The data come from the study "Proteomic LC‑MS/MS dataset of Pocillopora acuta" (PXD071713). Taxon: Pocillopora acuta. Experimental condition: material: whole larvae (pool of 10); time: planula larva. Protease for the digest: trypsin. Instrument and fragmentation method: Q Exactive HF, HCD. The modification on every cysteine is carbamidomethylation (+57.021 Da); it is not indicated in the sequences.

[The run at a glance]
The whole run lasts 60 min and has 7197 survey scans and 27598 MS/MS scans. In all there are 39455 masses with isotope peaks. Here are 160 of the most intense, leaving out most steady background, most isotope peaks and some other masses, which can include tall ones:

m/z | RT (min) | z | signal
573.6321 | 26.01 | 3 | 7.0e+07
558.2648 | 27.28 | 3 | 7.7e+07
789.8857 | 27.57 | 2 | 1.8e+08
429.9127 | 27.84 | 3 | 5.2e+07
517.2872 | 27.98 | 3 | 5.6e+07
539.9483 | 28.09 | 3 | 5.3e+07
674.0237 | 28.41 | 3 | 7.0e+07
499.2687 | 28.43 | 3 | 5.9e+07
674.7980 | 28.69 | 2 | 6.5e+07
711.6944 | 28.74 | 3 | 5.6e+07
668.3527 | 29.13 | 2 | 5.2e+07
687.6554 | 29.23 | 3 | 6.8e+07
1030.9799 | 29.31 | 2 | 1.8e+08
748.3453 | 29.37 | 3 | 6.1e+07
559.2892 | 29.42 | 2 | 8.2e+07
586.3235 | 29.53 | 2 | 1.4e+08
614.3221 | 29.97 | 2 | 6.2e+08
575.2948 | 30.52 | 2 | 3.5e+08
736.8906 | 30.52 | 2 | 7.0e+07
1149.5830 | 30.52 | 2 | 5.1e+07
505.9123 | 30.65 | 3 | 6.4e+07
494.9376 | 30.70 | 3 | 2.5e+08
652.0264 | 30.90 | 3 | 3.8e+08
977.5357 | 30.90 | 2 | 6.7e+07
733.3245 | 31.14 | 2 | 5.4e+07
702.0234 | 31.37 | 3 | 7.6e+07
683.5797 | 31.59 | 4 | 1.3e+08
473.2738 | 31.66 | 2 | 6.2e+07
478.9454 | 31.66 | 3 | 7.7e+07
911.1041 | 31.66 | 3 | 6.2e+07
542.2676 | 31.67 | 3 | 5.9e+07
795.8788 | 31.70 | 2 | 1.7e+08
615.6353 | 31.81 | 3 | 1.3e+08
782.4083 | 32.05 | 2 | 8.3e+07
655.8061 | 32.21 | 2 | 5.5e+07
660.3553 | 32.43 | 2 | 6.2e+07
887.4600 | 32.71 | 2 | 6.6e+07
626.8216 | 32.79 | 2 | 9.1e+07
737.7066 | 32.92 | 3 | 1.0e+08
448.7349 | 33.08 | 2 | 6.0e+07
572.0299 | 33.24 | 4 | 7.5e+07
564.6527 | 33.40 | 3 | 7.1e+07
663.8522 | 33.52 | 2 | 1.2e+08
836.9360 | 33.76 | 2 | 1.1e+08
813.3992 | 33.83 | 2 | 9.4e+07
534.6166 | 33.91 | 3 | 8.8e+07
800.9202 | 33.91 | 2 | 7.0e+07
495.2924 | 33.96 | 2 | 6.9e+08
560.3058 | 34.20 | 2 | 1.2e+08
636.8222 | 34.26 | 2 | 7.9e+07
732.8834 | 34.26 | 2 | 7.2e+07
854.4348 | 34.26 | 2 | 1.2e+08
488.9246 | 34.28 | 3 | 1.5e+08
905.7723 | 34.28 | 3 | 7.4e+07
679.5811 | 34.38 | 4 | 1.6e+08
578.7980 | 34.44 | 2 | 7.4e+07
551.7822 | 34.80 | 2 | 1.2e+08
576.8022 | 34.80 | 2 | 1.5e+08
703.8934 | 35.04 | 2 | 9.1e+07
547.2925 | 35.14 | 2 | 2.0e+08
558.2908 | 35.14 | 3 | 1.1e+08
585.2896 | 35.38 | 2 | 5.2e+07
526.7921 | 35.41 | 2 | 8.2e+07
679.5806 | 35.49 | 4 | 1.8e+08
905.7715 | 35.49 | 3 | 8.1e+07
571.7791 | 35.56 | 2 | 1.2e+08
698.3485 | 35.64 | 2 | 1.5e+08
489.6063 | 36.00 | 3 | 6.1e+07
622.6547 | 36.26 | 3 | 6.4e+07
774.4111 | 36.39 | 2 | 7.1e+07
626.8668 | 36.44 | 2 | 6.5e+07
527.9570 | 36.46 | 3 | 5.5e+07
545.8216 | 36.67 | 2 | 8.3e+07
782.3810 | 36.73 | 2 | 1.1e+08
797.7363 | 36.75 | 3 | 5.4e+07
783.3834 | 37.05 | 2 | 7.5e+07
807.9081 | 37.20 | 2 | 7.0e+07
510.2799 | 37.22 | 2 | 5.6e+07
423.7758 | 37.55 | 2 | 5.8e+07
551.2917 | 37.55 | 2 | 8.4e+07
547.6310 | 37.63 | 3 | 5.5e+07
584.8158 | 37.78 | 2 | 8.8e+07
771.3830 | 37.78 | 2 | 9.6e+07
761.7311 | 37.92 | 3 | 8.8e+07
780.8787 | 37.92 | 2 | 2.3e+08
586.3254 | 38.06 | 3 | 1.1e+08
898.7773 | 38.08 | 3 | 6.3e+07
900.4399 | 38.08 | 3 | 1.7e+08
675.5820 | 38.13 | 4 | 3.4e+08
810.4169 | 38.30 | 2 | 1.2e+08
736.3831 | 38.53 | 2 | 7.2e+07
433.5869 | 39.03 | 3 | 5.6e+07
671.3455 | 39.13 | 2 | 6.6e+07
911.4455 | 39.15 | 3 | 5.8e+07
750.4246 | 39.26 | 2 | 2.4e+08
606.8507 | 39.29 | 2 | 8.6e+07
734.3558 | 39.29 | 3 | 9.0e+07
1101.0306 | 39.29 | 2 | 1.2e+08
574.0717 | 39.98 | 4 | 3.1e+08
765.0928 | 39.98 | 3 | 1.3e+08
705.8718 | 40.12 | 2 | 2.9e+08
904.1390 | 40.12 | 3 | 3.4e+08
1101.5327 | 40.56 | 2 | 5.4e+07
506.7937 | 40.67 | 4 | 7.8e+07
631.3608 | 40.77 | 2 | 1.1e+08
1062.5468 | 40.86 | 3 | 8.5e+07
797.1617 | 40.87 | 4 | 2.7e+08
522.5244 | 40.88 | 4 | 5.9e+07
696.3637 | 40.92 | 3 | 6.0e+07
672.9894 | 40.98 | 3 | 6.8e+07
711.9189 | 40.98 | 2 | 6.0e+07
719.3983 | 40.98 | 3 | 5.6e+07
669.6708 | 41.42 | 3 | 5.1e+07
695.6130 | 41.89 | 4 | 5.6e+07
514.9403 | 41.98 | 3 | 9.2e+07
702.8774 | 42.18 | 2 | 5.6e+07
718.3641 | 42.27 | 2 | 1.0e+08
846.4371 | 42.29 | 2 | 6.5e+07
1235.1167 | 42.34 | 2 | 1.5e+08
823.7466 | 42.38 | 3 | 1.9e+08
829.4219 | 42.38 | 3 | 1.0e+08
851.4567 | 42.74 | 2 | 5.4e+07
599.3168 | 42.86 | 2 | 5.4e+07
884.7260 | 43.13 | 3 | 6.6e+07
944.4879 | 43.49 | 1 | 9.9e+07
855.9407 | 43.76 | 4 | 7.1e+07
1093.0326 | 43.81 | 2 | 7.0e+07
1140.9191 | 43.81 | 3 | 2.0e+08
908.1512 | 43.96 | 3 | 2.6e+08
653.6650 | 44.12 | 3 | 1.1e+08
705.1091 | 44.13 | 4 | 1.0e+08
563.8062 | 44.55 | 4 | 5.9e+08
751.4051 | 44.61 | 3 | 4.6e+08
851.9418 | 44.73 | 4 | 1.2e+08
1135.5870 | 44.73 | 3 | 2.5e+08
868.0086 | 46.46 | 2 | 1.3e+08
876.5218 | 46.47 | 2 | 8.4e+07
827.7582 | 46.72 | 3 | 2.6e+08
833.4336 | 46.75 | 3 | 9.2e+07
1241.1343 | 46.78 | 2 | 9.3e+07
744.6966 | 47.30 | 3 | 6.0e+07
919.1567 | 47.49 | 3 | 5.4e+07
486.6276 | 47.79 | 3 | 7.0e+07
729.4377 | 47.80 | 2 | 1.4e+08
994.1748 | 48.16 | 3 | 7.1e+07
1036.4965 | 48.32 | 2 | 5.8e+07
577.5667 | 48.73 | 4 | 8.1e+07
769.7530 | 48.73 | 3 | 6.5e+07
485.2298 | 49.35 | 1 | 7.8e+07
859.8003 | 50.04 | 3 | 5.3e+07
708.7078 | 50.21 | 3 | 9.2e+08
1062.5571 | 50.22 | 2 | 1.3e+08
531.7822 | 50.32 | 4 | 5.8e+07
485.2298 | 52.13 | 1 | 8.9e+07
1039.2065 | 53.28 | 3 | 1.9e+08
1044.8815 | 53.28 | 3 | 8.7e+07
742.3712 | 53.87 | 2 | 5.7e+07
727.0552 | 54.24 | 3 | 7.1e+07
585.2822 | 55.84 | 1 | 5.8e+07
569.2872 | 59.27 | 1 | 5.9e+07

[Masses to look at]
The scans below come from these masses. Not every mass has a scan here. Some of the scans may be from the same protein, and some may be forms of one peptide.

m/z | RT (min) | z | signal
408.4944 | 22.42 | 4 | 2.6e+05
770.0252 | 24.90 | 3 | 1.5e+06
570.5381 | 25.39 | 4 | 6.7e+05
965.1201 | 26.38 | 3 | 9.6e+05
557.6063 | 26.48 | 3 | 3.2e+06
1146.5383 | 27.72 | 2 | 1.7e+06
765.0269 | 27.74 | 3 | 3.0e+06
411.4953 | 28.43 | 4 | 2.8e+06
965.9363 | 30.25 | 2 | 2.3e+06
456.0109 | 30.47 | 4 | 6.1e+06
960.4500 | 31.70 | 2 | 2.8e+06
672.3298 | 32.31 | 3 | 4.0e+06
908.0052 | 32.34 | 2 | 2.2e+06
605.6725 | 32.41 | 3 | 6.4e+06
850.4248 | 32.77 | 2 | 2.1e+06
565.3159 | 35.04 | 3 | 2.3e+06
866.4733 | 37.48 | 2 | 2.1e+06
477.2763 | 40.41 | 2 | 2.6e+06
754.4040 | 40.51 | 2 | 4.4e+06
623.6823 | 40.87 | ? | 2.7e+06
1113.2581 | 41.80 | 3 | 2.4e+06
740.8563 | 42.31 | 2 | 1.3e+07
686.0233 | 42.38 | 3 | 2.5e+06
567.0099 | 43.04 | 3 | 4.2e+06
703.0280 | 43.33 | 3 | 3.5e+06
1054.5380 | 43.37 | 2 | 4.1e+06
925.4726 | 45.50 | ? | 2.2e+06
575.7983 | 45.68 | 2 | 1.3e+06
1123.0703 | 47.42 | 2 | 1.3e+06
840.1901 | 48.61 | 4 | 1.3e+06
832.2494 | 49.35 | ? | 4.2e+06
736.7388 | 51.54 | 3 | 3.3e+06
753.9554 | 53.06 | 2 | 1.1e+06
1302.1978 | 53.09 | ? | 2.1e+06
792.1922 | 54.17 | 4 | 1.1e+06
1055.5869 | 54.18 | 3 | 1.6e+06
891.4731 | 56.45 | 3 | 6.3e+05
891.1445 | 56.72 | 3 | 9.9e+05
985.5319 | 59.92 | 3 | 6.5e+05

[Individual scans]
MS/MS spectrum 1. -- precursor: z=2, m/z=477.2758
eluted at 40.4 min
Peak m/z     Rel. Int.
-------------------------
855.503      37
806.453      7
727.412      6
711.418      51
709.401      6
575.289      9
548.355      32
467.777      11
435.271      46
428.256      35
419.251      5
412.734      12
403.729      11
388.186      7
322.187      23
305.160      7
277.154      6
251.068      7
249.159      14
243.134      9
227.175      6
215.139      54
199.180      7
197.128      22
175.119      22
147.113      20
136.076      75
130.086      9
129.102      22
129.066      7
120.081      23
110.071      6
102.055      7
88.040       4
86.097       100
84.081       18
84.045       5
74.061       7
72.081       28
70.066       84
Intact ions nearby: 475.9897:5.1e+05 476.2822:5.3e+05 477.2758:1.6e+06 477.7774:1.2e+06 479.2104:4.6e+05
Call: EIYLLFR
Probability: 99%
From: RRM domain-containing protein (pdam_00014492, A0A3M6U044, Pocillopora damicornis)
Peaks accounted for: {"imm(L/I)": 86.097, "imm(Y)": 136.076, "a2": 215.139, "y5": 711.418, "y3": 435.271, "y4": 548.355, "imm(F)": 120.081, "y2": 322.187, "y1": 175.119, "int IY-CO": 249.159, "b2": 243.134, "y2-NH3": 305.160, "a1": 102.055, "int LL-CO": 199.180, "b3-H2O": 388.186, "int IY": 277.154, "int LL": 227.175, "imm(E-H2O)": 84.045}

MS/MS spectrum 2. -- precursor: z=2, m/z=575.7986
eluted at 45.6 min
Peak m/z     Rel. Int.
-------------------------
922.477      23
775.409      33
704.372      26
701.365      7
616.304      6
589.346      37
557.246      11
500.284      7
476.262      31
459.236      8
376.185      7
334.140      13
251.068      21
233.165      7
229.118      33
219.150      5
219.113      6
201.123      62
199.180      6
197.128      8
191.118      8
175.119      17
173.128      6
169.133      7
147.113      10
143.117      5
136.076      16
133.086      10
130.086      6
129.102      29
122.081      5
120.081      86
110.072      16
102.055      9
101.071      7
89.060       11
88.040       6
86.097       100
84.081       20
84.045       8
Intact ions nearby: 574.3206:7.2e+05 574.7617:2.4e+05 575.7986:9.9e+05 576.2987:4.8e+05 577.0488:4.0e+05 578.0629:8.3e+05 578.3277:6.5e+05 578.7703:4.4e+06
Call: DLFADLPGFR
Probability: 99%
From: RRM domain-containing protein (pdam_00014492, A0A3M6U044, Pocillopora damicornis)
Peaks accounted for: {"imm(L/I)": 86.097, "imm(F)": 120.081, "a2": 201.123, "y5": 589.346, "y7": 775.409, "b2": 229.118, "y4": 476.262, "y6": 704.372, "y8": 922.477, "y1": 175.119, "int FAD": 334.140, "int FA-CO": 191.118, "y4-NH3": 459.236, "b3": 376.185, "int FA": 219.113, "a1": 88.040}

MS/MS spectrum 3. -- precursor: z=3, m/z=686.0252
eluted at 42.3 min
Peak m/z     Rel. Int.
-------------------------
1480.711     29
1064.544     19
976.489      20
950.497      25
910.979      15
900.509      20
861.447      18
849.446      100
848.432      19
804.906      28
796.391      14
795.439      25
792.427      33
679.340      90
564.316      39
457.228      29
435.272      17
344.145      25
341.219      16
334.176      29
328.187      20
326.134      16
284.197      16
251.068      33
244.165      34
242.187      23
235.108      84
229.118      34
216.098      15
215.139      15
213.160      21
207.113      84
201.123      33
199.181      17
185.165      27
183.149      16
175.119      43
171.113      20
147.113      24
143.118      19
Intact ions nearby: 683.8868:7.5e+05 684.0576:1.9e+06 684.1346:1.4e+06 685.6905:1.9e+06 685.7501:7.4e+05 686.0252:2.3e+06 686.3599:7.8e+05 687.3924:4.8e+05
Call: YAVLKGPFDNTGIDEFLR as its M+1 isotope
Probability: 99%
From: protein disulfide-isomerase (PMEA_00025011, A0AAU9XK22, Pocillopora meandrina)
Peaks accounted for: {"y7": 849.446, "y5": 679.340, "a2": 207.113, "b2": 235.108, "y1": 175.119, "y4": 564.316, "int ID": 229.118, "y6": 792.427, "int ID-CO": 201.123, "y13": 1480.711, "b3": 334.176, "y14++": 804.906, "int VL-CO": 185.165, "y8": 950.497, "int LK": 242.187, "int VL": 213.160, "int AV": 171.113, "int AV-CO": 143.118, "y9": 1064.544, "y15++": 861.447, "y3": 435.272, "int AVL": 284.197, "y16++": 910.979, "int NT": 216.098, "y14-NH3++": 796.391}

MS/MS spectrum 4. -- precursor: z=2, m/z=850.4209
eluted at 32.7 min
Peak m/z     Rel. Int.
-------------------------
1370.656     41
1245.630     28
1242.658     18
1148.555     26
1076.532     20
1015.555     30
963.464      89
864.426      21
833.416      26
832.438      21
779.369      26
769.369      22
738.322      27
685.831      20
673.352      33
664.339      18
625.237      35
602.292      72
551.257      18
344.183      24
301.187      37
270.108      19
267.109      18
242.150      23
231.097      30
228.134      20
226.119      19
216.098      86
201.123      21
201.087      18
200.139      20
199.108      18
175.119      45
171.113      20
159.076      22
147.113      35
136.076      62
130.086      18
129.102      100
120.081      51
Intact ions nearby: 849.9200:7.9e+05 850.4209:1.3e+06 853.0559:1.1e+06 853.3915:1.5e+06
Call: SAGLPTAEEIQPWDGK as its M+1 isotope
Probability: 75%
From: protein disulfide-isomerase (PMEA_00025011, A0AAU9XK22, Pocillopora meandrina), if the peptide is right
Peaks accounted for: {"y1-H2O": 129.102, "b3": 216.098, "y5": 602.292, "y12": 1370.656, "y1": 147.113, "int AGL": 242.150, "b2": 159.076, "y12++": 685.831, "y9++": 551.257, "y1-NH3": 130.086}

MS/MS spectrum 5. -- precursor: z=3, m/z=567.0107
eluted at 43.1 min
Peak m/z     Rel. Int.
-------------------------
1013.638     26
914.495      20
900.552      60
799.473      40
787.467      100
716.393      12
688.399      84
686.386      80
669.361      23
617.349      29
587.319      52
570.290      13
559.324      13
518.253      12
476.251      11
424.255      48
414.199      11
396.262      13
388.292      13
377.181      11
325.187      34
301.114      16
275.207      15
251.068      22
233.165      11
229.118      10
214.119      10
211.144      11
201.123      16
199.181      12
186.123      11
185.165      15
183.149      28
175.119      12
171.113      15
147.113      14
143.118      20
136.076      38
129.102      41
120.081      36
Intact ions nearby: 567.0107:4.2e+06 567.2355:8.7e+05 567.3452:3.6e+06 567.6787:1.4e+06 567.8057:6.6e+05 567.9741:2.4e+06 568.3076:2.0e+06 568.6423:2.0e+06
Call: PLNVYVIIVANDLKK
Probability: 99%
From: SCP domain-containing protein (pdam_00009144, A0A3M6U7Z6, Pocillopora damicornis)
Peaks accounted for: {"y7": 787.467, "y6": 688.399, "b6": 686.386, "y8": 900.552, "b5": 587.319, "b4": 424.255, "y1-H2O": 129.102, "b7": 799.473, "imm(Y)": 136.076, "b3": 325.187, "a2": 183.149, "y9": 1013.638, "b6-NH3": 669.361, "int VA-CO": 143.118, "int AND": 301.114, "int DL-CO": 201.123, "int VA": 171.113, "y2": 275.207, "y1": 147.113, "y3": 388.292, "a5": 559.324, "a4": 396.262, "b5-NH3": 570.290, "int NVY": 377.181, "int NVYV": 476.251, "b2": 211.144, "int ANDL": 414.199, "int NV-CO": 186.123, "int DL": 229.118, "int NV": 214.119}

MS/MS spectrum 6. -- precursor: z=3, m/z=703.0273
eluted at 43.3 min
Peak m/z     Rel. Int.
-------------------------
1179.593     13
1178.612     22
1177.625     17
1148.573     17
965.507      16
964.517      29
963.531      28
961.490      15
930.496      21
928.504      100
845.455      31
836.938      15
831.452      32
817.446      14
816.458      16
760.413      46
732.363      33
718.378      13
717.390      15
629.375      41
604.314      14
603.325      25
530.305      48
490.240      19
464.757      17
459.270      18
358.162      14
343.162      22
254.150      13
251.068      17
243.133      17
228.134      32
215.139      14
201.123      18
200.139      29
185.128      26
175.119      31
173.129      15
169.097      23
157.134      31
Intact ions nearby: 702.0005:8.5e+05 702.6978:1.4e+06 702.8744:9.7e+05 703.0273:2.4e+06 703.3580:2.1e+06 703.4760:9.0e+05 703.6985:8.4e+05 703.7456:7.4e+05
Call: LEDAVGLGGFGYPAMVAVNAR
Probability: 99%
From: protein disulfide-isomerase (PMEA_00025011, A0AAU9XK22, Pocillopora meandrina)
Peaks accounted for: {"y9": 928.504, "y5": 530.305, "y7": 760.413, "y6": 629.375, "y8": 831.452, "int AVG": 228.134, "y1": 175.119, "int PA": 169.097, "int DAVG": 343.162, "y4": 459.270, "b2": 243.133, "y9++": 464.757, "a2": 215.139, "b3": 358.162}

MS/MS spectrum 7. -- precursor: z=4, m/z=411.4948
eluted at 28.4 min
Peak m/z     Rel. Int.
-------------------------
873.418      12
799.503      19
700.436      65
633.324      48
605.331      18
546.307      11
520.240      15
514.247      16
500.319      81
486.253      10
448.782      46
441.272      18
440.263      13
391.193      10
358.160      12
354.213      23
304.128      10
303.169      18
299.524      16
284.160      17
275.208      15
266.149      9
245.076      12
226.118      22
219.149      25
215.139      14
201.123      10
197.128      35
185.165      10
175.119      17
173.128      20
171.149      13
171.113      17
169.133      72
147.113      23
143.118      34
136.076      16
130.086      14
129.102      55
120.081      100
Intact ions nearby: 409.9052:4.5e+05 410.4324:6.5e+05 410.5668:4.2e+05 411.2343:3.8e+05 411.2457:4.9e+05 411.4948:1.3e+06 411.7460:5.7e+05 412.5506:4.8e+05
Call: FKDEIIPVSIPQKK as its M+1 isotope
Probability: 99%
From: acetyl-CoA C-acetyltransferase (pdam_00007310, A0A3M6V215, Pocillopora damicornis)
Peaks accounted for: {"imm(F)": 120.081, "y4": 500.319, "int PV-CO": 169.133, "y6": 700.436, "y1-H2O": 129.102, "b5": 633.324, "y8++": 448.782, "int PV": 197.128, "int PQK": 354.213, "y1": 147.113, "int PQ": 226.118, "int SI-CO": 173.128, "y7": 799.503, "a5": 605.331, "int PVS": 284.160, "y8+++": 299.524, "b4": 520.240, "y2": 275.208, "y1-NH3": 130.086, "int DE": 245.076, "int DEI": 358.160, "b3": 391.193, "int SI": 201.123, "int KDEI": 486.253, "int PVS-H2O": 266.149}

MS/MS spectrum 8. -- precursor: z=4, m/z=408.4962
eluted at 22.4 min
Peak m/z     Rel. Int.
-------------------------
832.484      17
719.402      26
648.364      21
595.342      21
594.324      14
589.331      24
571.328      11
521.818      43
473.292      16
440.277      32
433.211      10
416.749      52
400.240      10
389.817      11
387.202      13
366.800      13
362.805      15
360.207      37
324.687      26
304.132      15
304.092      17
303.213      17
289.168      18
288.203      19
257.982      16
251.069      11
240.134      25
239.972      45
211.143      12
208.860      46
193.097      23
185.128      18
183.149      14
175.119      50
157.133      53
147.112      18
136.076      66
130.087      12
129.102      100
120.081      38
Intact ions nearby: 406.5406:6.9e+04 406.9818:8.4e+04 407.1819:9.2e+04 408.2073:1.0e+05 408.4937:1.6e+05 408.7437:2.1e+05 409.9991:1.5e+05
Call: ALEKFPLLAAHHKR
Probability: 90%
From: Glutathione transferase (pdam_00025154, A0A3M6TM82, Pocillopora damicornis)
Peaks accounted for: {"a2": 157.133, "y7++": 416.749, "y1": 175.119, "y9++": 521.818, "imm(F)": 120.081, "y6++": 360.207, "y3": 440.277, "y6": 719.402, "y5++": 324.687, "b5": 589.331, "y10++": 595.342, "y5": 648.364, "y4++": 289.168, "b2": 185.128, "y2": 303.213, "y7": 832.484, "y8++": 473.292, "int PL-CO": 183.149, "int PL": 211.143, "b5-H2O": 571.328, "b7++": 400.240}

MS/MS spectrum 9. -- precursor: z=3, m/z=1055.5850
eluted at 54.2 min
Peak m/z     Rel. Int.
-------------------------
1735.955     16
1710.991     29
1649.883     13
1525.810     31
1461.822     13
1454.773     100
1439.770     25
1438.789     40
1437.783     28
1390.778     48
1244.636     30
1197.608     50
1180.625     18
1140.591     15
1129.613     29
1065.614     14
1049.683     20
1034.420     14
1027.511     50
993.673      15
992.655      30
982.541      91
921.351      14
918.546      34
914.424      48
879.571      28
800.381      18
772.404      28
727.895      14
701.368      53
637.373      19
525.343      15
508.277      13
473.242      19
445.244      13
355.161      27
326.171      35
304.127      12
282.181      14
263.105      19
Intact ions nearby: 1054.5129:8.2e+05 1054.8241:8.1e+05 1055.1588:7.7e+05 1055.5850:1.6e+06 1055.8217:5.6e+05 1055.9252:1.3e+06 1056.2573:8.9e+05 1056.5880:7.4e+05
Call: LGVKPLASIIGFADASVAPIDFPIAPAAAM[+15.9949]PK
Probability: 90%
From: acetyl-CoA C-acetyltransferase (pdam_00007310, A0A3M6V215, Pocillopora damicornis)
Peaks accounted for: {"y14": 1454.773, "y10": 982.541, "y7": 701.368, "y14-CH4SO": 1390.778, "int PID": 326.171, "y10-CH4SO": 918.546, "y15": 1525.810, "y12": 1244.636, "b10": 992.655, "y11": 1129.613, "b18": 1710.991, "b9": 879.571, "y8": 772.404, "y29-NH3++": 1439.770, "b11": 1049.683, "int PIDF": 473.242, "y7-CH4SO": 637.373, "int DF": 263.105, "b11++": 525.343, "int PLA": 282.181, "y14++": 727.895, "y11-CH4SO": 1065.614, "y15-CH4SO": 1461.822}

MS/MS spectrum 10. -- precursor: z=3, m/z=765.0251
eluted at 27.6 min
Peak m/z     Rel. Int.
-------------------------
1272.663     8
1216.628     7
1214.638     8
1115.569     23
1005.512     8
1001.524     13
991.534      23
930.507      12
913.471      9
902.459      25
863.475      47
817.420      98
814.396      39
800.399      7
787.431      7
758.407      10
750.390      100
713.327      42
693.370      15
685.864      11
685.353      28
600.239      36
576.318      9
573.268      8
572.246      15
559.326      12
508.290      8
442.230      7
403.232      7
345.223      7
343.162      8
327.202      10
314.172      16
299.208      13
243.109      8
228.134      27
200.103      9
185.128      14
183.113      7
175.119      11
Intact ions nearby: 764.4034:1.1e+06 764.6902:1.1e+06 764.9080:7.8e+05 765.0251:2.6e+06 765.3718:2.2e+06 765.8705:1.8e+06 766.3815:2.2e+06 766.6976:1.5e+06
Call: VGAVDMDDQQNQQIGGQYGIR as its M+1 isotope
Probability: 60%
Other contenders: VGAVDMDDQQN[+0.9840]QQIGGQYGIR 20%; VGAVDMDDQQ[+0.9840]NQQIGGQYGIR 5%; VGAVDMDDQ[+0.9840]QNQQIGGQYGIR 5%
Either deamidation, or the instrument picked a heavier isotope.
From: protein disulfide-isomerase (PMEA_00025011, A0AAU9XK22, Pocillopora meandrina)
Peaks accounted for (top candidate): {"y7": 750.390, "y8": 863.475, "b3": 228.134, "y9": 991.534, "y6": 693.370, "a4": 299.208, "y1": 175.119, "b4": 327.202, "b6": 573.268, "int GAVD": 343.162, "y4": 508.290, "int GGQ": 243.109, "y3": 345.223, "b5": 442.230}

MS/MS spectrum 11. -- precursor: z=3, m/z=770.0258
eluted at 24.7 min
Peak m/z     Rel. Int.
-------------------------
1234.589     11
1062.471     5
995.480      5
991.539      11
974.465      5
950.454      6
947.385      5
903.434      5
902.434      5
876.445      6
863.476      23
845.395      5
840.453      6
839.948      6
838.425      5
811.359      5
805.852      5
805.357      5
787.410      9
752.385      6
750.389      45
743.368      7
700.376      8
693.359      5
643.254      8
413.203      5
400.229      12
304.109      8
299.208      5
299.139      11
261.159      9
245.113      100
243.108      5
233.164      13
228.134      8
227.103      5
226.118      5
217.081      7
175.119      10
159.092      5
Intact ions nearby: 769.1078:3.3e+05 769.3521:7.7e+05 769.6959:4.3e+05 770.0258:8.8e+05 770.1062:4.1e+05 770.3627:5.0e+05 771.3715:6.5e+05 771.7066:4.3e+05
Call: VGAVDM[+15.9949]DDQQNQQIGGQYGIR
Probability: 90%
From: protein disulfide-isomerase (PMEA_00025011, A0AAU9XK22, Pocillopora meandrina)
Peaks accounted for: {"y7": 750.389, "y8": 863.476, "y9": 991.539, "y1": 175.119, "b3": 228.134, "y6": 693.359, "int GGQ": 243.108, "b9": 947.385}

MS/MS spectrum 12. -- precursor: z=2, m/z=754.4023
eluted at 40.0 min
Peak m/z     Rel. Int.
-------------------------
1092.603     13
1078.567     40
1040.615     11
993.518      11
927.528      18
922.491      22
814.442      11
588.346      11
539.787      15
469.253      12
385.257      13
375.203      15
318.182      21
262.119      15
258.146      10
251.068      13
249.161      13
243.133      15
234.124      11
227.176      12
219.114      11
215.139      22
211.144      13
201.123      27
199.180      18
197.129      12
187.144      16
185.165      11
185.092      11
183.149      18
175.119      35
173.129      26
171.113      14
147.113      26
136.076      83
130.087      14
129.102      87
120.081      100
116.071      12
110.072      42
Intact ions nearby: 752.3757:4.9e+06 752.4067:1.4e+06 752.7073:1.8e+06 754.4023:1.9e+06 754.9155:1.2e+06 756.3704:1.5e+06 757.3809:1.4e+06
Call: SASGLAVFEIDGTLK
Probability: 60%
From: Uncharacterized protein (pdam_00009894, A0A3M6TH43, Pocillopora damicornis), if the peptide is right
Peaks accounted for: {"imm(F)": 120.081, "y1-H2O": 129.102, "y1": 147.113, "y8": 922.491, "y1-NH3": 130.087, "y10": 1092.603}

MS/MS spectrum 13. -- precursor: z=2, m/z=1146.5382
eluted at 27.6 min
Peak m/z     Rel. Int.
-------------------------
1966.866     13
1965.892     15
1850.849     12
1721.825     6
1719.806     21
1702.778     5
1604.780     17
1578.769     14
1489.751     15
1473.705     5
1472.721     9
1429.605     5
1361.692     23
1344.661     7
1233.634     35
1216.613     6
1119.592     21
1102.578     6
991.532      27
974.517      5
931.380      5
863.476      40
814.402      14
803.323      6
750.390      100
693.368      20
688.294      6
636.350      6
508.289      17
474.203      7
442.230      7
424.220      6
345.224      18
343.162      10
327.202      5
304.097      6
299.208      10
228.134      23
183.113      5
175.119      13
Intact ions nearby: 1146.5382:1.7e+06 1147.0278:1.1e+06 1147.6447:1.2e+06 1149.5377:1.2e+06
Against scan 11, the neutral mass is about 15.99 Da lighter. Recurring here: that scan's b3, y1, y6, y7, y8 and y9. Moved by the same mass: scan 11's b9 to 931.380.
Call: VGAVDMDDQQNQQIGGQYGIR
Probability: 99%
From: protein disulfide-isomerase (PMEA_00025011, A0AAU9XK22, Pocillopora meandrina)
Peaks accounted for: {"y7": 750.390, "y8": 863.476, "y11": 1233.634, "y9": 991.532, "b3": 228.134, "y12": 1361.692, "y10": 1119.592, "y15": 1719.806, "y6": 693.368, "y3": 345.224, "y14": 1604.780, "y4": 508.289, "y13": 1489.751, "y1": 175.119, "y16": 1850.849, "int GAVD": 343.162, "a4": 299.208, "y13-NH3": 1472.721, "b5": 442.230, "y12-NH3": 1344.661, "b5-H2O": 424.220, "y5": 636.350, "y11-NH3": 1216.613, "b7": 688.294, "b8": 803.323, "y15-NH3": 1702.778, "b13": 1429.605, "b9": 931.380, "b4": 327.202}

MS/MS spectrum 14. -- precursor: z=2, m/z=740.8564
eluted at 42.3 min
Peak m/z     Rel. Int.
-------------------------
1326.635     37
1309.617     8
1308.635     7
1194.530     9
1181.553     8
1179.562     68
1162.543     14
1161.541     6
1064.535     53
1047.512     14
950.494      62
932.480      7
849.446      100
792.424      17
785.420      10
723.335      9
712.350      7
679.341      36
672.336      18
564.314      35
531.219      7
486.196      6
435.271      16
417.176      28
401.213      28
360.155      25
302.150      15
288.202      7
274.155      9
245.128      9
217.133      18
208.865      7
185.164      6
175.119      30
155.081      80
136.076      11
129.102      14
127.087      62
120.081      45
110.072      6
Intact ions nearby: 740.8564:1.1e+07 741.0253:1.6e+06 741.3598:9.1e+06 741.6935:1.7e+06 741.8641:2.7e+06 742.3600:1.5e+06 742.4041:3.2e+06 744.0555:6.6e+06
Call: GPFDNTGIDEFLR
Probability: 99%
From: protein disulfide-isomerase (PMEA_00025011, A0AAU9XK22, Pocillopora meandrina)
Peaks accounted for: {"y7": 849.446, "b2": 155.081, "y10": 1179.562, "a2": 127.087, "y8": 950.494, "y9": 1064.535, "imm(F)": 120.081, "y11": 1326.635, "y5": 679.341, "y4": 564.314, "y1": 175.119, "b4": 417.176, "int PFD": 360.155, "int PF-CO": 217.133, "y6": 792.424, "y3": 435.271, "b3": 302.150, "y9-NH3": 1047.512, "y10-NH3": 1162.543, "int PF": 245.128, "a3": 274.155, "y8-H2O": 932.480, "y2": 288.202, "y12++": 712.350, "b5": 531.219}

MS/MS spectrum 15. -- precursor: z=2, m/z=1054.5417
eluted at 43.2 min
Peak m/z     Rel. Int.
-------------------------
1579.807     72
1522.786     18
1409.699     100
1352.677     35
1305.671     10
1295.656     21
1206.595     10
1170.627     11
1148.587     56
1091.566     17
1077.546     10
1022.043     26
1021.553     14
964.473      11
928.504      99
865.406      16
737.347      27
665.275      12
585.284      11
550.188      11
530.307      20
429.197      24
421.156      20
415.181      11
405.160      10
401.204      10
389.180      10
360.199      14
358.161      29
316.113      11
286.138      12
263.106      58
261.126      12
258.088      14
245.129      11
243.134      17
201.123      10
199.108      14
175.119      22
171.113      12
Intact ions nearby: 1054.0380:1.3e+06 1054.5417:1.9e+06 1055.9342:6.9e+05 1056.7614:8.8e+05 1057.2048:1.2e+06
Call: LEDAVGLGGFGYPAMVAVNAR as its M+1 isotope
Probability: 99%
From: protein disulfide-isomerase (PMEA_00025011, A0AAU9XK22, Pocillopora meandrina)
Peaks accounted for: {"y14": 1409.699, "y9": 928.504, "y16": 1579.807, "y11": 1148.587, "y13": 1352.677, "b3": 358.161, "b4": 429.197, "y1": 175.119, "y12": 1295.656, "y5": 530.307, "y15": 1522.786, "y10": 1091.566, "b2": 243.134, "y3": 360.199, "int DAV": 286.138, "int AV": 171.113, "int EDAV": 415.181, "int EDA": 316.113, "b6": 585.284, "a4": 401.204, "int GYPA": 389.180}

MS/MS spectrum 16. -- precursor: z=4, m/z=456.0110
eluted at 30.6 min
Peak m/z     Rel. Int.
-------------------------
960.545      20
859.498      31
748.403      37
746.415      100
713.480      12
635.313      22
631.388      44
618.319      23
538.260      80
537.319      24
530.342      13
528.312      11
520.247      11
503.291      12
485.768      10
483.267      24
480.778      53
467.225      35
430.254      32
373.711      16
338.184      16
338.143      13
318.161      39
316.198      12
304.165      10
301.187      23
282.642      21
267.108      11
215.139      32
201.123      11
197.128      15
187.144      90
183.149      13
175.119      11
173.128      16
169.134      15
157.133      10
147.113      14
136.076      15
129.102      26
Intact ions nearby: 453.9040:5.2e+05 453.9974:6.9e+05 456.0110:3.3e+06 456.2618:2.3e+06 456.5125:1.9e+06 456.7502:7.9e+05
Call: SIHEAPLLTLDTNLRK
Probability: 99%
From: SCP domain-containing protein (pdam_00009144, A0A3M6U7Z6, Pocillopora damicornis)
Peaks accounted for: {"y6": 746.415, "int LT-CO": 187.144, "b5": 538.260, "y8++": 480.778, "y5": 631.388, "b6++": 318.161, "b7": 748.403, "b4": 467.225, "int LT": 215.139, "y7++": 430.254, "y7": 859.498, "y1-H2O": 129.102, "y9++": 537.319, "b6": 635.313, "y8": 960.545, "y6++": 373.711, "b3": 338.184, "a2": 173.128, "int LT-H2O": 197.128, "y1": 147.113, "int HEA": 338.143, "y4": 530.342, "y5++": 316.198, "int HE": 267.108, "b2": 201.123, "y9-H2O++": 528.312, "b5-H2O": 520.247}

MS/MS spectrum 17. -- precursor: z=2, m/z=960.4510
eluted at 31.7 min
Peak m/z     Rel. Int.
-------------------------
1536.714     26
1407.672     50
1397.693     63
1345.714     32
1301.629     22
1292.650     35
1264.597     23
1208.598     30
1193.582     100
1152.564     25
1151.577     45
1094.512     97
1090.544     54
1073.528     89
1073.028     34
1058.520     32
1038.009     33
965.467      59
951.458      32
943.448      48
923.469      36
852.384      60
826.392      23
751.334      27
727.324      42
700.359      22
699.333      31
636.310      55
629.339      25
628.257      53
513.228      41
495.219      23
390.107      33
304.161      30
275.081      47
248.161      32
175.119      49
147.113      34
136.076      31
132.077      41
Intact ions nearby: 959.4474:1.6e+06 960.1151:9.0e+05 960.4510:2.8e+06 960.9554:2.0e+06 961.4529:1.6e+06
Call: [-17.0265]-QGSKEDVVELTDANFER
Probability: 99%
From: protein disulfide-isomerase (PMEA_00025011, A0AAU9XK22, Pocillopora meandrina)
Peaks accounted for: {"y10": 1193.582, "y9": 1094.512, "y7": 852.384, "y8": 965.467, "y5": 636.310, "b6": 628.257, "y12": 1407.672, "y1": 175.119, "b7": 727.324, "b5": 513.228, "y11": 1292.650, "a7": 699.333, "y2": 304.161, "y6": 751.334, "y13": 1536.714, "b8": 826.392, "b5-H2O": 495.219}

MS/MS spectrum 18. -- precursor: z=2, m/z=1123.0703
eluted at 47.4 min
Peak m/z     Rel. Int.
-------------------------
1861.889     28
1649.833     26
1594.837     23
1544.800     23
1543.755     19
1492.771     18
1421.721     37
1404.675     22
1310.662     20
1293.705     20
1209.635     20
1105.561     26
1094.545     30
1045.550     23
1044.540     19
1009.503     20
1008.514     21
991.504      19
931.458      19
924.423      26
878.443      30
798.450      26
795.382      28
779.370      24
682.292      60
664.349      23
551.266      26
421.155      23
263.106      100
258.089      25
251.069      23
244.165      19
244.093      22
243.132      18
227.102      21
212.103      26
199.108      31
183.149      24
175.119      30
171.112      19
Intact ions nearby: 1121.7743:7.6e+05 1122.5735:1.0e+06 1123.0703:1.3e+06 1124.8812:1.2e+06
Call: TDVAVQIISNLYHNFPEQR as its M+1 isotope
Probability: 35%
Other contenders: AGPPGSPGLAGELGDNGRPGRQGK 10%; TDVAVQ[+0.9840]IISNLYHNFPEQR 5%
From: RNA helicase aquarius (PMEA_00022480, A0AAU9XDZ6, Pocillopora meandrina), if the peptide is right
Peaks accounted for (top candidate): {"y1": 175.119, "y11": 1404.675}

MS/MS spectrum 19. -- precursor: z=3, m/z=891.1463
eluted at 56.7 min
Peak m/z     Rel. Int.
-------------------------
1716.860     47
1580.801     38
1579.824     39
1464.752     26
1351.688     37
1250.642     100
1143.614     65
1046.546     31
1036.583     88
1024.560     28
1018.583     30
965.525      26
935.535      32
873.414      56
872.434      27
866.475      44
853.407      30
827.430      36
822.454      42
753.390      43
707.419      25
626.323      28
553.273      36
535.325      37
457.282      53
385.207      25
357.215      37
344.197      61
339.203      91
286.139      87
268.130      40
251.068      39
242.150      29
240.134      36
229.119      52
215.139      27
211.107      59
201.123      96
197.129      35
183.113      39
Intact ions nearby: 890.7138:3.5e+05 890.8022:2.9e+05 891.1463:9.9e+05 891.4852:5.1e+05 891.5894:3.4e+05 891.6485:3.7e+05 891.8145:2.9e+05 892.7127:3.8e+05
Call: EVGVPVFIIHDLTPEFNEVFQIK as its M+1 isotope
Probability: 90%
From: Uncharacterized protein (pdam_00009894, A0A3M6TH43, Pocillopora damicornis)
Peaks accounted for: {"y10": 1250.642, "a2": 201.123, "b3": 286.139, "y19++": 1143.614, "int PVF": 344.197, "b2-H2O": 211.107, "int PVFI": 457.282, "b2": 229.119, "y14": 1716.860, "b3-H2O": 268.130, "y4": 535.325, "a4": 357.215, "y11": 1351.688, "int VP": 197.129, "int QI": 242.150, "int LT": 215.139, "b4": 385.207}

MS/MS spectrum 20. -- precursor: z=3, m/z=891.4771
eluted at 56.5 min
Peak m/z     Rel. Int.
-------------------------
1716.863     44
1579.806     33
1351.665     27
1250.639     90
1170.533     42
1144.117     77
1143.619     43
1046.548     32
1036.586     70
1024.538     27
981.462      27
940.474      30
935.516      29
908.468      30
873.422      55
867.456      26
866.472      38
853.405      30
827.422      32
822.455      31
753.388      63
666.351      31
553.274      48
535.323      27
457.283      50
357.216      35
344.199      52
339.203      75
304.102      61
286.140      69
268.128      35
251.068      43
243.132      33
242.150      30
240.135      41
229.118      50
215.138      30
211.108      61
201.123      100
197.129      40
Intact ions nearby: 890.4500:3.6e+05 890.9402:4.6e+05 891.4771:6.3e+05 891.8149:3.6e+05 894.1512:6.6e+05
Call: EVGVPVFIIHDLTPEFNEVFQIK as its M+2 isotope
Probability: 90%
From: Uncharacterized protein (pdam_00009894, A0A3M6TH43, Pocillopora damicornis)
Peaks accounted for: {"a2": 201.123, "y10": 1250.639, "y19++ M+1": 1144.117, "b3": 286.140, "b2-H2O": 211.108, "int PVF": 344.199, "b2": 229.118, "int PVFI": 457.283, "y14": 1716.863, "y19++": 1143.619, "b3-H2O": 268.128, "y13": 1579.806, "y11": 1351.665, "y8": 1024.538, "y4": 535.323}

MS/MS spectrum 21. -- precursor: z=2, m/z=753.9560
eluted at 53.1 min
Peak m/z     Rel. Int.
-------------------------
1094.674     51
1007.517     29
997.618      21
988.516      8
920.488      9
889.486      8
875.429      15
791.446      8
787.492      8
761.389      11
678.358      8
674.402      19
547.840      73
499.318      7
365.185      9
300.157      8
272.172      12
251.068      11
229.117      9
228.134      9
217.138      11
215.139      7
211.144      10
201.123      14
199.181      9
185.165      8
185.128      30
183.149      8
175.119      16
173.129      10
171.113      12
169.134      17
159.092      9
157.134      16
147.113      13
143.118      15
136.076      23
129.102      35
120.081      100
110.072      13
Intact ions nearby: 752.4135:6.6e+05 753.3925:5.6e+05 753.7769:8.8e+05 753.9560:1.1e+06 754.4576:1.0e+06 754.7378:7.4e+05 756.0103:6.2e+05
Call: LALDPPLLGVFVPR
Probability: 99%
From: Uncharacterized protein (pdam_00007389, A0A3M6V680, Pocillopora damicornis)
Peaks accounted for: {"imm(F)": 120.081, "y10++": 547.840, "y10": 1094.674, "b2": 185.128, "y9": 997.618, "y6": 674.402, "a2": 157.134, "y1": 175.119, "int LD-CO": 201.123, "y2": 272.172, "int PL": 211.144, "int LD": 229.117, "int PL-CO": 183.149, "int ALD": 300.157, "y9++": 499.318}
Probably co-isolated: AVANETGAFFFLINGPEIMSK, 3+, precursor 752.72. Ions: y1 147.113, b2 171.113, y3 365.185, y7 761.389, y8 875.429, y9 988.516

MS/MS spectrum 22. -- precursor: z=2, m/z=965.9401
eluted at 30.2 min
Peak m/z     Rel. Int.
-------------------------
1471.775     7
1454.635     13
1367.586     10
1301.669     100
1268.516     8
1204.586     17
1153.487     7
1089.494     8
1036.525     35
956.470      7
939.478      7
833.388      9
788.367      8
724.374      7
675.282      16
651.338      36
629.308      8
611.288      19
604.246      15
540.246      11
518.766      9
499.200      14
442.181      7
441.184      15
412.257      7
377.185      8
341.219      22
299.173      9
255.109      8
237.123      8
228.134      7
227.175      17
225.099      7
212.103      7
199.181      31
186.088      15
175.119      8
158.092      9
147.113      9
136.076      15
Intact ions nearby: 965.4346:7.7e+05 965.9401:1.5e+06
Call: TYPNSCTLEVEACISGK as its M+2 isotope
Probability: 30%
Other contenders: TYPN[+0.9840]SCTLEVEACISGK as its M+1 isotope 15%
Either deamidation, or the instrument picked a heavier isotope.
From: Uncharacterized protein (pdam_00007389, A0A3M6V680, Pocillopora damicornis), if the peptide is right
Peaks accounted for (top candidate): {"imm(Y)": 136.076, "y1": 147.113, "a2": 237.123}

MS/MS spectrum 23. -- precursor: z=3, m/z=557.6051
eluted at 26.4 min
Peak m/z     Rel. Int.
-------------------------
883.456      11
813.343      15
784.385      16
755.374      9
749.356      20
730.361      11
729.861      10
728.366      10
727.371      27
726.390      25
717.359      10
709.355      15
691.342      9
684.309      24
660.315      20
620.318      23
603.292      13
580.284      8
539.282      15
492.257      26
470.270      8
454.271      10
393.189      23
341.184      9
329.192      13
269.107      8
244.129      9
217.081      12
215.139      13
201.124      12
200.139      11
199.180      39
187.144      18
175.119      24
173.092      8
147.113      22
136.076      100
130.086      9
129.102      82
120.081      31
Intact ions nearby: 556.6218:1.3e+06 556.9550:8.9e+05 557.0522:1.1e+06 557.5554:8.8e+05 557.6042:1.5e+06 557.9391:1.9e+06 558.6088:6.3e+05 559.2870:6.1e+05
Call: EADKISTLEQYAM[+15.9949]R
Probability: 90%
From: T-complex protein 1 subunit epsilon (pdam_00005559, A0A3M6TK98, Pocillopora damicornis)
Peaks accounted for: {"imm(Y)": 136.076, "b7-H2O": 727.371, "y4-CH4SO": 492.257, "y1": 175.119, "y5": 684.309, "y3": 393.189, "y5-CH4SO": 620.318, "y6-CH4SO": 749.356, "y6": 813.343, "b5-H2O": 539.282, "y3-CH4SO": 329.192, "a2": 173.092}

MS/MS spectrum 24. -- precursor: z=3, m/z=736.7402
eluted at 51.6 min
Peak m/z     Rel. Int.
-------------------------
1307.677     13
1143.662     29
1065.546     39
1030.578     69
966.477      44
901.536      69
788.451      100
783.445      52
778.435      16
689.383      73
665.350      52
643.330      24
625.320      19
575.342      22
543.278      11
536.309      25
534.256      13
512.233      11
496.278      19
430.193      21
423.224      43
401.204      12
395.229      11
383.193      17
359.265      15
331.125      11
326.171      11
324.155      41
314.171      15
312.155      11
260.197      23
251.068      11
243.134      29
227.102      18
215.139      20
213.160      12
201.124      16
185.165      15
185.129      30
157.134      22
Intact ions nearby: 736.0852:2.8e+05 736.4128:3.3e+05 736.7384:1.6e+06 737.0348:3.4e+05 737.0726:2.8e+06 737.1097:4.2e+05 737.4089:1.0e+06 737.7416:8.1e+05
Call: LAESIEPPEVLEIVNSEVLK
Probability: 99%
From: protein disulfide-isomerase (PMEA_00025011, A0AAU9XK22, Pocillopora meandrina)
Peaks accounted for: {"y7": 788.451, "y6": 689.383, "y8": 901.536, "y9": 1030.578, "int PPEVLE": 665.350, "y14++": 783.445, "b9": 966.477, "int PPEV": 423.224, "int EPP": 324.155, "b10": 1065.546, "b2": 185.129, "y10": 1143.662, "int IE": 243.134, "int PPEVL": 536.309, "b6": 643.330, "y2": 260.197, "a2": 157.134, "y5": 575.342, "int VNSE": 430.193, "int IE-CO": 215.139, "b6-H2O": 625.320, "b5-H2O": 496.278, "int EP": 227.102, "b4-H2O": 383.193, "int SI": 201.124, "int VL-CO": 185.165, "b3": 314.171, "y3": 359.265, "b12": 1307.677, "b4": 401.204, "int VL": 213.160, "int PEV": 326.171, "int NSE": 331.125}

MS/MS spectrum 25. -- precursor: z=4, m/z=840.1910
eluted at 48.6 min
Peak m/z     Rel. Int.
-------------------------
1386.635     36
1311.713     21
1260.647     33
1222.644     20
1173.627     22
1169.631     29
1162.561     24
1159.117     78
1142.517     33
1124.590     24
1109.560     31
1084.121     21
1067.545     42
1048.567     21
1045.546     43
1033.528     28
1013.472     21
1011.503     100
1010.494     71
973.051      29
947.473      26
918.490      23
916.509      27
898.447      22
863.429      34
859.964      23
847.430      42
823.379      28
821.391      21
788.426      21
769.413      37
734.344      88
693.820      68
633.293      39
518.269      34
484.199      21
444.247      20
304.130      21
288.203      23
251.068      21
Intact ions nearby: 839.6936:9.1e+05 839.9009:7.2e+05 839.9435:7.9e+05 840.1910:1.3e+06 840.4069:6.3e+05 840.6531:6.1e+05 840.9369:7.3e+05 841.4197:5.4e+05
Call: KVQLELKDDELPEPEEQILVYLTDASGGAR as its M+2 isotope
Probability: 90%
From: Uncharacterized protein (pdam_00009894, A0A3M6TH43, Pocillopora damicornis)
Peaks accounted for: {"y10 M+1": 1011.503, "y8": 734.344, "y10": 1010.494, "b18++": 1067.545, "y9": 847.430, "y7": 633.293, "b13++": 769.413, "y6": 518.269, "y11": 1109.560, "b20++": 1173.627, "b11": 1311.713, "y12": 1222.644}

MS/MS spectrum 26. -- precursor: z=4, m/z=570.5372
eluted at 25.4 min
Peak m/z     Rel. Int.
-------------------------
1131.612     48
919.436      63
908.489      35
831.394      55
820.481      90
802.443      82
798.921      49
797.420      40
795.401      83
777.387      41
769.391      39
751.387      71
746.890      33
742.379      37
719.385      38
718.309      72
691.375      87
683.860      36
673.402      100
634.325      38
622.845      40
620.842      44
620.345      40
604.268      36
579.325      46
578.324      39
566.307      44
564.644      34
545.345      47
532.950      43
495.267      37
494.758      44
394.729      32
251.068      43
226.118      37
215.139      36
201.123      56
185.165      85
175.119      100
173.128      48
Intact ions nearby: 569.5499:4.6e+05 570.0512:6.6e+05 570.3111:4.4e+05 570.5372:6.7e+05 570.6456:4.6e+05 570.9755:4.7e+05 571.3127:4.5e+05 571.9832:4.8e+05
Call: RVHNAPIMSLNSQLNDDAQR
Probability: 90%
From: SCP domain-containing protein (pdam_00009144, A0A3M6U7Z6, Pocillopora damicornis)
Peaks accounted for: {"y1": 175.119, "y6": 718.309, "y7": 831.394, "b9-H2O++": 494.758, "y5": 604.268, "b7++": 394.729}

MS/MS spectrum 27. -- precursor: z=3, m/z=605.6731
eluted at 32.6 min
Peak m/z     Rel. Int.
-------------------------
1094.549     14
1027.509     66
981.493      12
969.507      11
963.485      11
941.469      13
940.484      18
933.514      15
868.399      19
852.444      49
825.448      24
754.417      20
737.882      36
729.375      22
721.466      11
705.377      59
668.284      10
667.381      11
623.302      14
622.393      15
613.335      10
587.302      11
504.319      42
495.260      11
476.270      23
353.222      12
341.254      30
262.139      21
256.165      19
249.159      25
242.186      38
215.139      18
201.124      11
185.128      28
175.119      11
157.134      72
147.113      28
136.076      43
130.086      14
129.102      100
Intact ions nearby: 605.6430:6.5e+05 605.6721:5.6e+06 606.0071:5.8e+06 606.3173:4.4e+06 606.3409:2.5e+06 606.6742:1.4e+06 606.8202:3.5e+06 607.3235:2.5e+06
Call: LKVPPSVNQFTQTLDK
Probability: 99%
From: 60S ribosomal protein L7a (PMEA_00021390, A0AAU9VTU9, Pocillopora meandrina)
Peaks accounted for: {"y1-H2O": 129.102, "y6": 705.377, "y7": 852.444, "b2": 242.186, "y13++": 737.882, "b3": 341.254, "y1": 147.113, "y4": 476.270, "y13-NH3++": 729.375, "y2": 262.139, "b6": 622.393, "y1-NH3": 130.086, "y9": 1094.549, "b7": 721.466, "y8-NH3": 963.485, "y5-NH3": 587.302}

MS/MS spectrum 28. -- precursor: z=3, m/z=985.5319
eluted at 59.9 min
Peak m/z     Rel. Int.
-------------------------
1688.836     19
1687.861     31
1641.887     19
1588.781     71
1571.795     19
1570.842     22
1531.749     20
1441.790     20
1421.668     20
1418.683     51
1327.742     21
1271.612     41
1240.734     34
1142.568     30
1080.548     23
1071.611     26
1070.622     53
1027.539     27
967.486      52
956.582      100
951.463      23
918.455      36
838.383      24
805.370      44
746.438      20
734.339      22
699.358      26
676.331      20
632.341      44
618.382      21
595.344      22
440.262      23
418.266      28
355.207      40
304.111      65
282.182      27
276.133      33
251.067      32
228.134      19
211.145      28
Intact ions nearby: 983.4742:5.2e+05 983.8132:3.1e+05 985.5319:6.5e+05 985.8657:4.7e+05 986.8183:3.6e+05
Call: AFSDALEAIPLALAENSGLNPIQTVASIK as its M+1 isotope
Probability: 90%
From: T-complex protein 1 subunit epsilon (pdam_00005559, A0A3M6TK98, Pocillopora damicornis)
Peaks accounted for: {"y9": 956.582, "y10": 1070.622, "b8": 805.370, "b9": 918.455, "y12": 1240.734, "y4": 418.266, "int AIP": 282.182, "b7": 734.339, "int PLALAE": 595.344, "y15": 1570.842, "y13": 1327.742, "y6": 618.382, "y7": 746.438, "y14": 1441.790, "y16": 1641.887}

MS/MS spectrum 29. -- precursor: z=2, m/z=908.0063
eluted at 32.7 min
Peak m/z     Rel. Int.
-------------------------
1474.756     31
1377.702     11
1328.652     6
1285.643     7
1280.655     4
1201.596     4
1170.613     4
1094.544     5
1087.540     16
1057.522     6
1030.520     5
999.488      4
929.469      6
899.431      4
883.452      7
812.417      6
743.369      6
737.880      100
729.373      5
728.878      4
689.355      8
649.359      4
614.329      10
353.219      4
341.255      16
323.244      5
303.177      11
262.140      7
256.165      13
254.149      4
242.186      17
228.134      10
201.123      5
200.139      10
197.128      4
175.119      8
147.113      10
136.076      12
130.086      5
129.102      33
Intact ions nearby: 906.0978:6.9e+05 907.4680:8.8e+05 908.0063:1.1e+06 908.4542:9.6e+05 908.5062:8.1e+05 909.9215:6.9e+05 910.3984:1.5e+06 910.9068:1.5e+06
Same neutral mass as scan 27, in a different charge state and at about the same time. Shared peaks include that scan's b2, b3, y1, y2, y9 and y13++.
Call: LKVPPSVNQFTQTLDK
Probability: 90%
From: 60S ribosomal protein L7a (PMEA_00021390, A0AAU9VTU9, Pocillopora meandrina)
Peaks accounted for: {"y13++": 737.880, "y1-H2O": 129.102, "y13": 1474.756, "b2": 242.186, "b3": 341.255, "y12": 1377.702, "y1": 147.113, "y12++": 689.355, "y2": 262.140, "y1-NH3": 130.086, "y9": 1094.544, "b3-H2O": 323.244, "y13-NH3++": 729.373, "y13-H2O++": 728.878, "int VP": 197.128, "y11": 1280.655}

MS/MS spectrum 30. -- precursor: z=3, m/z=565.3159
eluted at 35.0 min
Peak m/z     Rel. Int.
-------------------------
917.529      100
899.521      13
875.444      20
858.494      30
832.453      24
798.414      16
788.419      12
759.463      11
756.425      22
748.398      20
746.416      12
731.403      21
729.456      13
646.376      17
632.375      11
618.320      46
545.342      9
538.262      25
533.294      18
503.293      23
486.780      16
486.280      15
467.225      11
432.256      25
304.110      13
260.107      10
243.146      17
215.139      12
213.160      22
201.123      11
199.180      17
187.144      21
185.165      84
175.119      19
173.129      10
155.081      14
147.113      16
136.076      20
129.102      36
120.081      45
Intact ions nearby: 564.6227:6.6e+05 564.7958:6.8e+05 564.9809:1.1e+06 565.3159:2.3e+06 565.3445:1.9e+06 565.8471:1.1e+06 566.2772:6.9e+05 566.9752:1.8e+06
Call: SIHEAPLLTLDTNLR as its M+1 isotope
Probability: 99%
From: SCP domain-containing protein (pdam_00009144, A0A3M6U7Z6, Pocillopora damicornis)
Peaks accounted for: {"y5": 618.320, "b5": 538.262, "y7": 832.453, "y4": 503.293, "y6": 731.403, "b7": 748.398, "y1": 175.119, "y4-H2O++": 243.146, "b2": 201.123, "b4": 467.225, "a2": 173.129}

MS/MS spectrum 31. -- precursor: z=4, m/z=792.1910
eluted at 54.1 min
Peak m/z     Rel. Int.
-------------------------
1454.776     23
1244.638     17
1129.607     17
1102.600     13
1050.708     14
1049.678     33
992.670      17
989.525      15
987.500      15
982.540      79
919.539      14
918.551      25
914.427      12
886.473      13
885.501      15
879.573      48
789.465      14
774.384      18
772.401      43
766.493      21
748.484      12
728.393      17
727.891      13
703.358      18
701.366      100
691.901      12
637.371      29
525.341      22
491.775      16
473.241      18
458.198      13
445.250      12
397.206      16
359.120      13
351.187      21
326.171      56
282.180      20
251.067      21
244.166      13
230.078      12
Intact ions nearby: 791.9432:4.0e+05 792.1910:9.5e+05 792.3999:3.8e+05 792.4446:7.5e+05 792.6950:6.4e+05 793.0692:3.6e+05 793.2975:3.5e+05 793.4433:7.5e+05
Call: LGVKPLASIIGFADASVAPIDFPIAPAAAM[+15.9949]PK as its M+1 isotope
Probability: 85%
From: acetyl-CoA C-acetyltransferase (pdam_00007310, A0A3M6V215, Pocillopora damicornis)
Peaks accounted for: {"y7": 701.366, "y10": 982.540, "int PID": 326.171, "b9": 879.573, "y8": 772.401, "b11": 1049.678, "y7-CH4SO": 637.371, "y14": 1454.776, "b11++": 525.341, "y7++": 351.187, "int PLA": 282.180, "int PIDF": 473.241, "y12": 1244.638, "y14++ M+1": 728.393, "y11": 1129.607, "int APID": 397.206, "y10++": 491.775, "y14++": 727.891, "y2": 244.166, "b14++": 691.901}

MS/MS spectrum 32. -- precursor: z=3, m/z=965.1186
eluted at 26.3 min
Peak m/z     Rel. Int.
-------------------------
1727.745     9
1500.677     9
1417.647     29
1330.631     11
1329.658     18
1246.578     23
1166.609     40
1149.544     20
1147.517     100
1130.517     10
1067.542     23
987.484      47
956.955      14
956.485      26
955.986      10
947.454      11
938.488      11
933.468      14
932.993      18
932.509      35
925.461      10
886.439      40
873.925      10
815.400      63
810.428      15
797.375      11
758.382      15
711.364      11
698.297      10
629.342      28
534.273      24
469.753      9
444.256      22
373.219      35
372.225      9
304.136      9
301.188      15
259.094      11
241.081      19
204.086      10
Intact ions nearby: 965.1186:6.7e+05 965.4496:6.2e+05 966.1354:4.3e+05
Call: AGIKPEDVQEVYM[+15.9949]GNVCTAGEGQAPTR
Probability: 99%
From: acetyl-CoA C-acetyltransferase (pdam_00007310, A0A3M6V215, Pocillopora damicornis)
Peaks accounted for: {"y11": 1147.517, "y8": 815.400, "y10": 987.484, "y9": 886.439, "b11": 1166.609, "y3": 373.219, "y14": 1417.647, "y6": 629.342, "b10++": 534.273, "y12": 1246.578, "b10": 1067.542, "y4": 444.256, "b12": 1329.658, "b8": 810.428, "y7": 758.382, "b7": 711.364, "b9": 938.488, "y8-H2O": 797.375, "b16++": 873.925, "int PEDVQE": 698.297, "b9++": 469.753, "y16": 1727.745, "y15-CH4SO": 1500.677}

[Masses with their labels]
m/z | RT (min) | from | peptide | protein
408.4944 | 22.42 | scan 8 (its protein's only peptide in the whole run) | ALEKFPLLAAHHKR | Glutathione transferase (A0A3M6TM82) (rests on one peptide)
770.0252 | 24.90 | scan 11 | VGAVDM[+15.9949]DDQQNQQIGGQYGIR | protein disulfide-isomerase (A0AAU9XK22)
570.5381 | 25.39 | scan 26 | RVHNAPIMSLNSQLNDDAQR | SCP domain-containing protein (A0A3M6U7Z6)
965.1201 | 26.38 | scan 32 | AGIKPEDVQEVYM[+15.9949]GNVCTAGEGQAPTR | acetyl-CoA C-acetyltransferase (A0A3M6V215)
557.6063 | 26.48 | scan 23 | EADKISTLEQYAM[+15.9949]R | T-complex protein 1 subunit epsilon (A0A3M6TK98)
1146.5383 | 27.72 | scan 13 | VGAVDMDDQQNQQIGGQYGIR | protein disulfide-isomerase (A0AAU9XK22)
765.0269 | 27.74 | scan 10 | VGAVDMDDQQNQQIGGQYGIR as its M+1 isotope (uncertain) | protein disulfide-isomerase (A0AAU9XK22)
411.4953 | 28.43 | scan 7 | FKDEIIPVSIPQKK as its M+1 isotope | acetyl-CoA C-acetyltransferase (A0A3M6V215)
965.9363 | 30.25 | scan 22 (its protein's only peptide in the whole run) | TYPNSCTLEVEACISGK as its M+2 isotope (only a guess) | Uncharacterized protein (A0A3M6V680), if the peptide is right (rests on one peptide)
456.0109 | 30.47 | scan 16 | SIHEAPLLTLDTNLRK | SCP domain-containing protein (A0A3M6U7Z6)
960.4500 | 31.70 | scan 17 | [-17.0265]-QGSKEDVVELTDANFER | protein disulfide-isomerase (A0AAU9XK22)
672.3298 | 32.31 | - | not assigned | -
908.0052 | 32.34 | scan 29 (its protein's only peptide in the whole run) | LKVPPSVNQFTQTLDK | 60S ribosomal protein L7a (A0AAU9VTU9) (rests on one peptide)
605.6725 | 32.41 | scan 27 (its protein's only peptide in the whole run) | LKVPPSVNQFTQTLDK | 60S ribosomal protein L7a (A0AAU9VTU9) (rests on one peptide)
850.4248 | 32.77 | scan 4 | SAGLPTAEEIQPWDGK as its M+1 isotope (uncertain) | protein disulfide-isomerase (A0AAU9XK22), if the peptide is right
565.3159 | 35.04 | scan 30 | SIHEAPLLTLDTNLR as its M+1 isotope | SCP domain-containing protein (A0A3M6U7Z6)
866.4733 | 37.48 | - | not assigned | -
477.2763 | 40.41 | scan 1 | EIYLLFR | RRM domain-containing protein (A0A3M6U044)
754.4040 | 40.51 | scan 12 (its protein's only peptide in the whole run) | SASGLAVFEIDGTLK (uncertain) | Uncharacterized protein (A0A3M6TH43), if the peptide is right (rests on one peptide)
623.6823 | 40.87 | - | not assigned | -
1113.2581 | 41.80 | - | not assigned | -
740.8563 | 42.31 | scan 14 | GPFDNTGIDEFLR | protein disulfide-isomerase (A0AAU9XK22)
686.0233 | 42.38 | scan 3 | YAVLKGPFDNTGIDEFLR as its M+1 isotope | protein disulfide-isomerase (A0AAU9XK22)
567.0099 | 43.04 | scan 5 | PLNVYVIIVANDLKK | SCP domain-containing protein (A0A3M6U7Z6)
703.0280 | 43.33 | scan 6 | LEDAVGLGGFGYPAMVAVNAR | protein disulfide-isomerase (A0AAU9XK22)
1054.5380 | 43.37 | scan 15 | LEDAVGLGGFGYPAMVAVNAR as its M+1 isotope | protein disulfide-isomerase (A0AAU9XK22)
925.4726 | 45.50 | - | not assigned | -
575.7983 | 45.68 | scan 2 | DLFADLPGFR | RRM domain-containing protein (A0A3M6U044)
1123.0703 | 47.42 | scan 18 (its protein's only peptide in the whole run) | TDVAVQIISNLYHNFPEQR as its M+1 isotope (only a guess) | RNA helicase aquarius (A0AAU9XDZ6), if the peptide is right (rests on one peptide)
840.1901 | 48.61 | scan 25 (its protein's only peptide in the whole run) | KVQLELKDDELPEPEEQILVYLTDASGGAR as its M+2 isotope | Uncharacterized protein (A0A3M6TH43) (rests on one peptide)
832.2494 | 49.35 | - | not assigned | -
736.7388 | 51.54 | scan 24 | LAESIEPPEVLEIVNSEVLK | protein disulfide-isomerase (A0AAU9XK22)
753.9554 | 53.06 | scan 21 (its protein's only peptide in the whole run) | LALDPPLLGVFVPR | Uncharacterized protein (A0A3M6V680) (rests on one peptide)
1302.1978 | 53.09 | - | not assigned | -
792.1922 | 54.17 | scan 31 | LGVKPLASIIGFADASVAPIDFPIAPAAAM[+15.9949]PK as its M+1 isotope | acetyl-CoA C-acetyltransferase (A0A3M6V215)
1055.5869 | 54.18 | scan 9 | LGVKPLASIIGFADASVAPIDFPIAPAAAM[+15.9949]PK | acetyl-CoA C-acetyltransferase (A0A3M6V215)
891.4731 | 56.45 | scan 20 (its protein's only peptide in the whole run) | EVGVPVFIIHDLTPEFNEVFQIK as its M+2 isotope | Uncharacterized protein (A0A3M6TH43) (rests on one peptide)
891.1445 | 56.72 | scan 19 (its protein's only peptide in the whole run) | EVGVPVFIIHDLTPEFNEVFQIK as its M+1 isotope | Uncharacterized protein (A0A3M6TH43) (rests on one peptide)
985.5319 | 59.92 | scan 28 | AFSDALEAIPLALAENSGLNPIQTVASIK as its M+1 isotope | T-complex protein 1 subunit epsilon (A0A3M6TK98)

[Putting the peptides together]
- Scans 1 and 2: 2 peptides of RRM domain-containing protein (pdam_00014492, A0A3M6U044, Pocillopora damicornis). These scans cover residues 27-33 and 216-225 of its 283 residues.
- Scans 3, 6, 10, 11, 13, 14, 15, 17 and 24: 6 peptides of protein disulfide-isomerase (PMEA_00025011, A0AAU9XK22, Pocillopora meandrina). These scans cover residues 77-97, 161-177, 274-293, 350-370 and 374-391 of its 448 residues. Scan 4 may belong here too.
- Scans 5, 16, 26 and 30: 4 peptides of SCP domain-containing protein (pdam_00009144, A0A3M6U7Z6, Pocillopora damicornis). These scans cover residues 152-166, 501-520 and 1054-1069 of its 1219 residues.
- Scans 7, 9, 31 and 32: 3 peptides of acetyl-CoA C-acetyltransferase (pdam_00007310, A0A3M6V215, Pocillopora damicornis). These scans cover residues 95-121, 267-280 and 341-372 of its 464 residues.
- Scans 19, 20 and 25: 2 peptides of Uncharacterized protein (pdam_00009894, A0A3M6TH43, Pocillopora damicornis). These scans cover residues 1959-1981 and 4939-4968 of its 5951 residues. Scan 12 may belong here too.
- Scans 23 and 28: 2 peptides of T-complex protein 1 subunit epsilon (pdam_00005559, A0A3M6TK98, Pocillopora damicornis). These scans cover residues 442-484 of its 545 residues.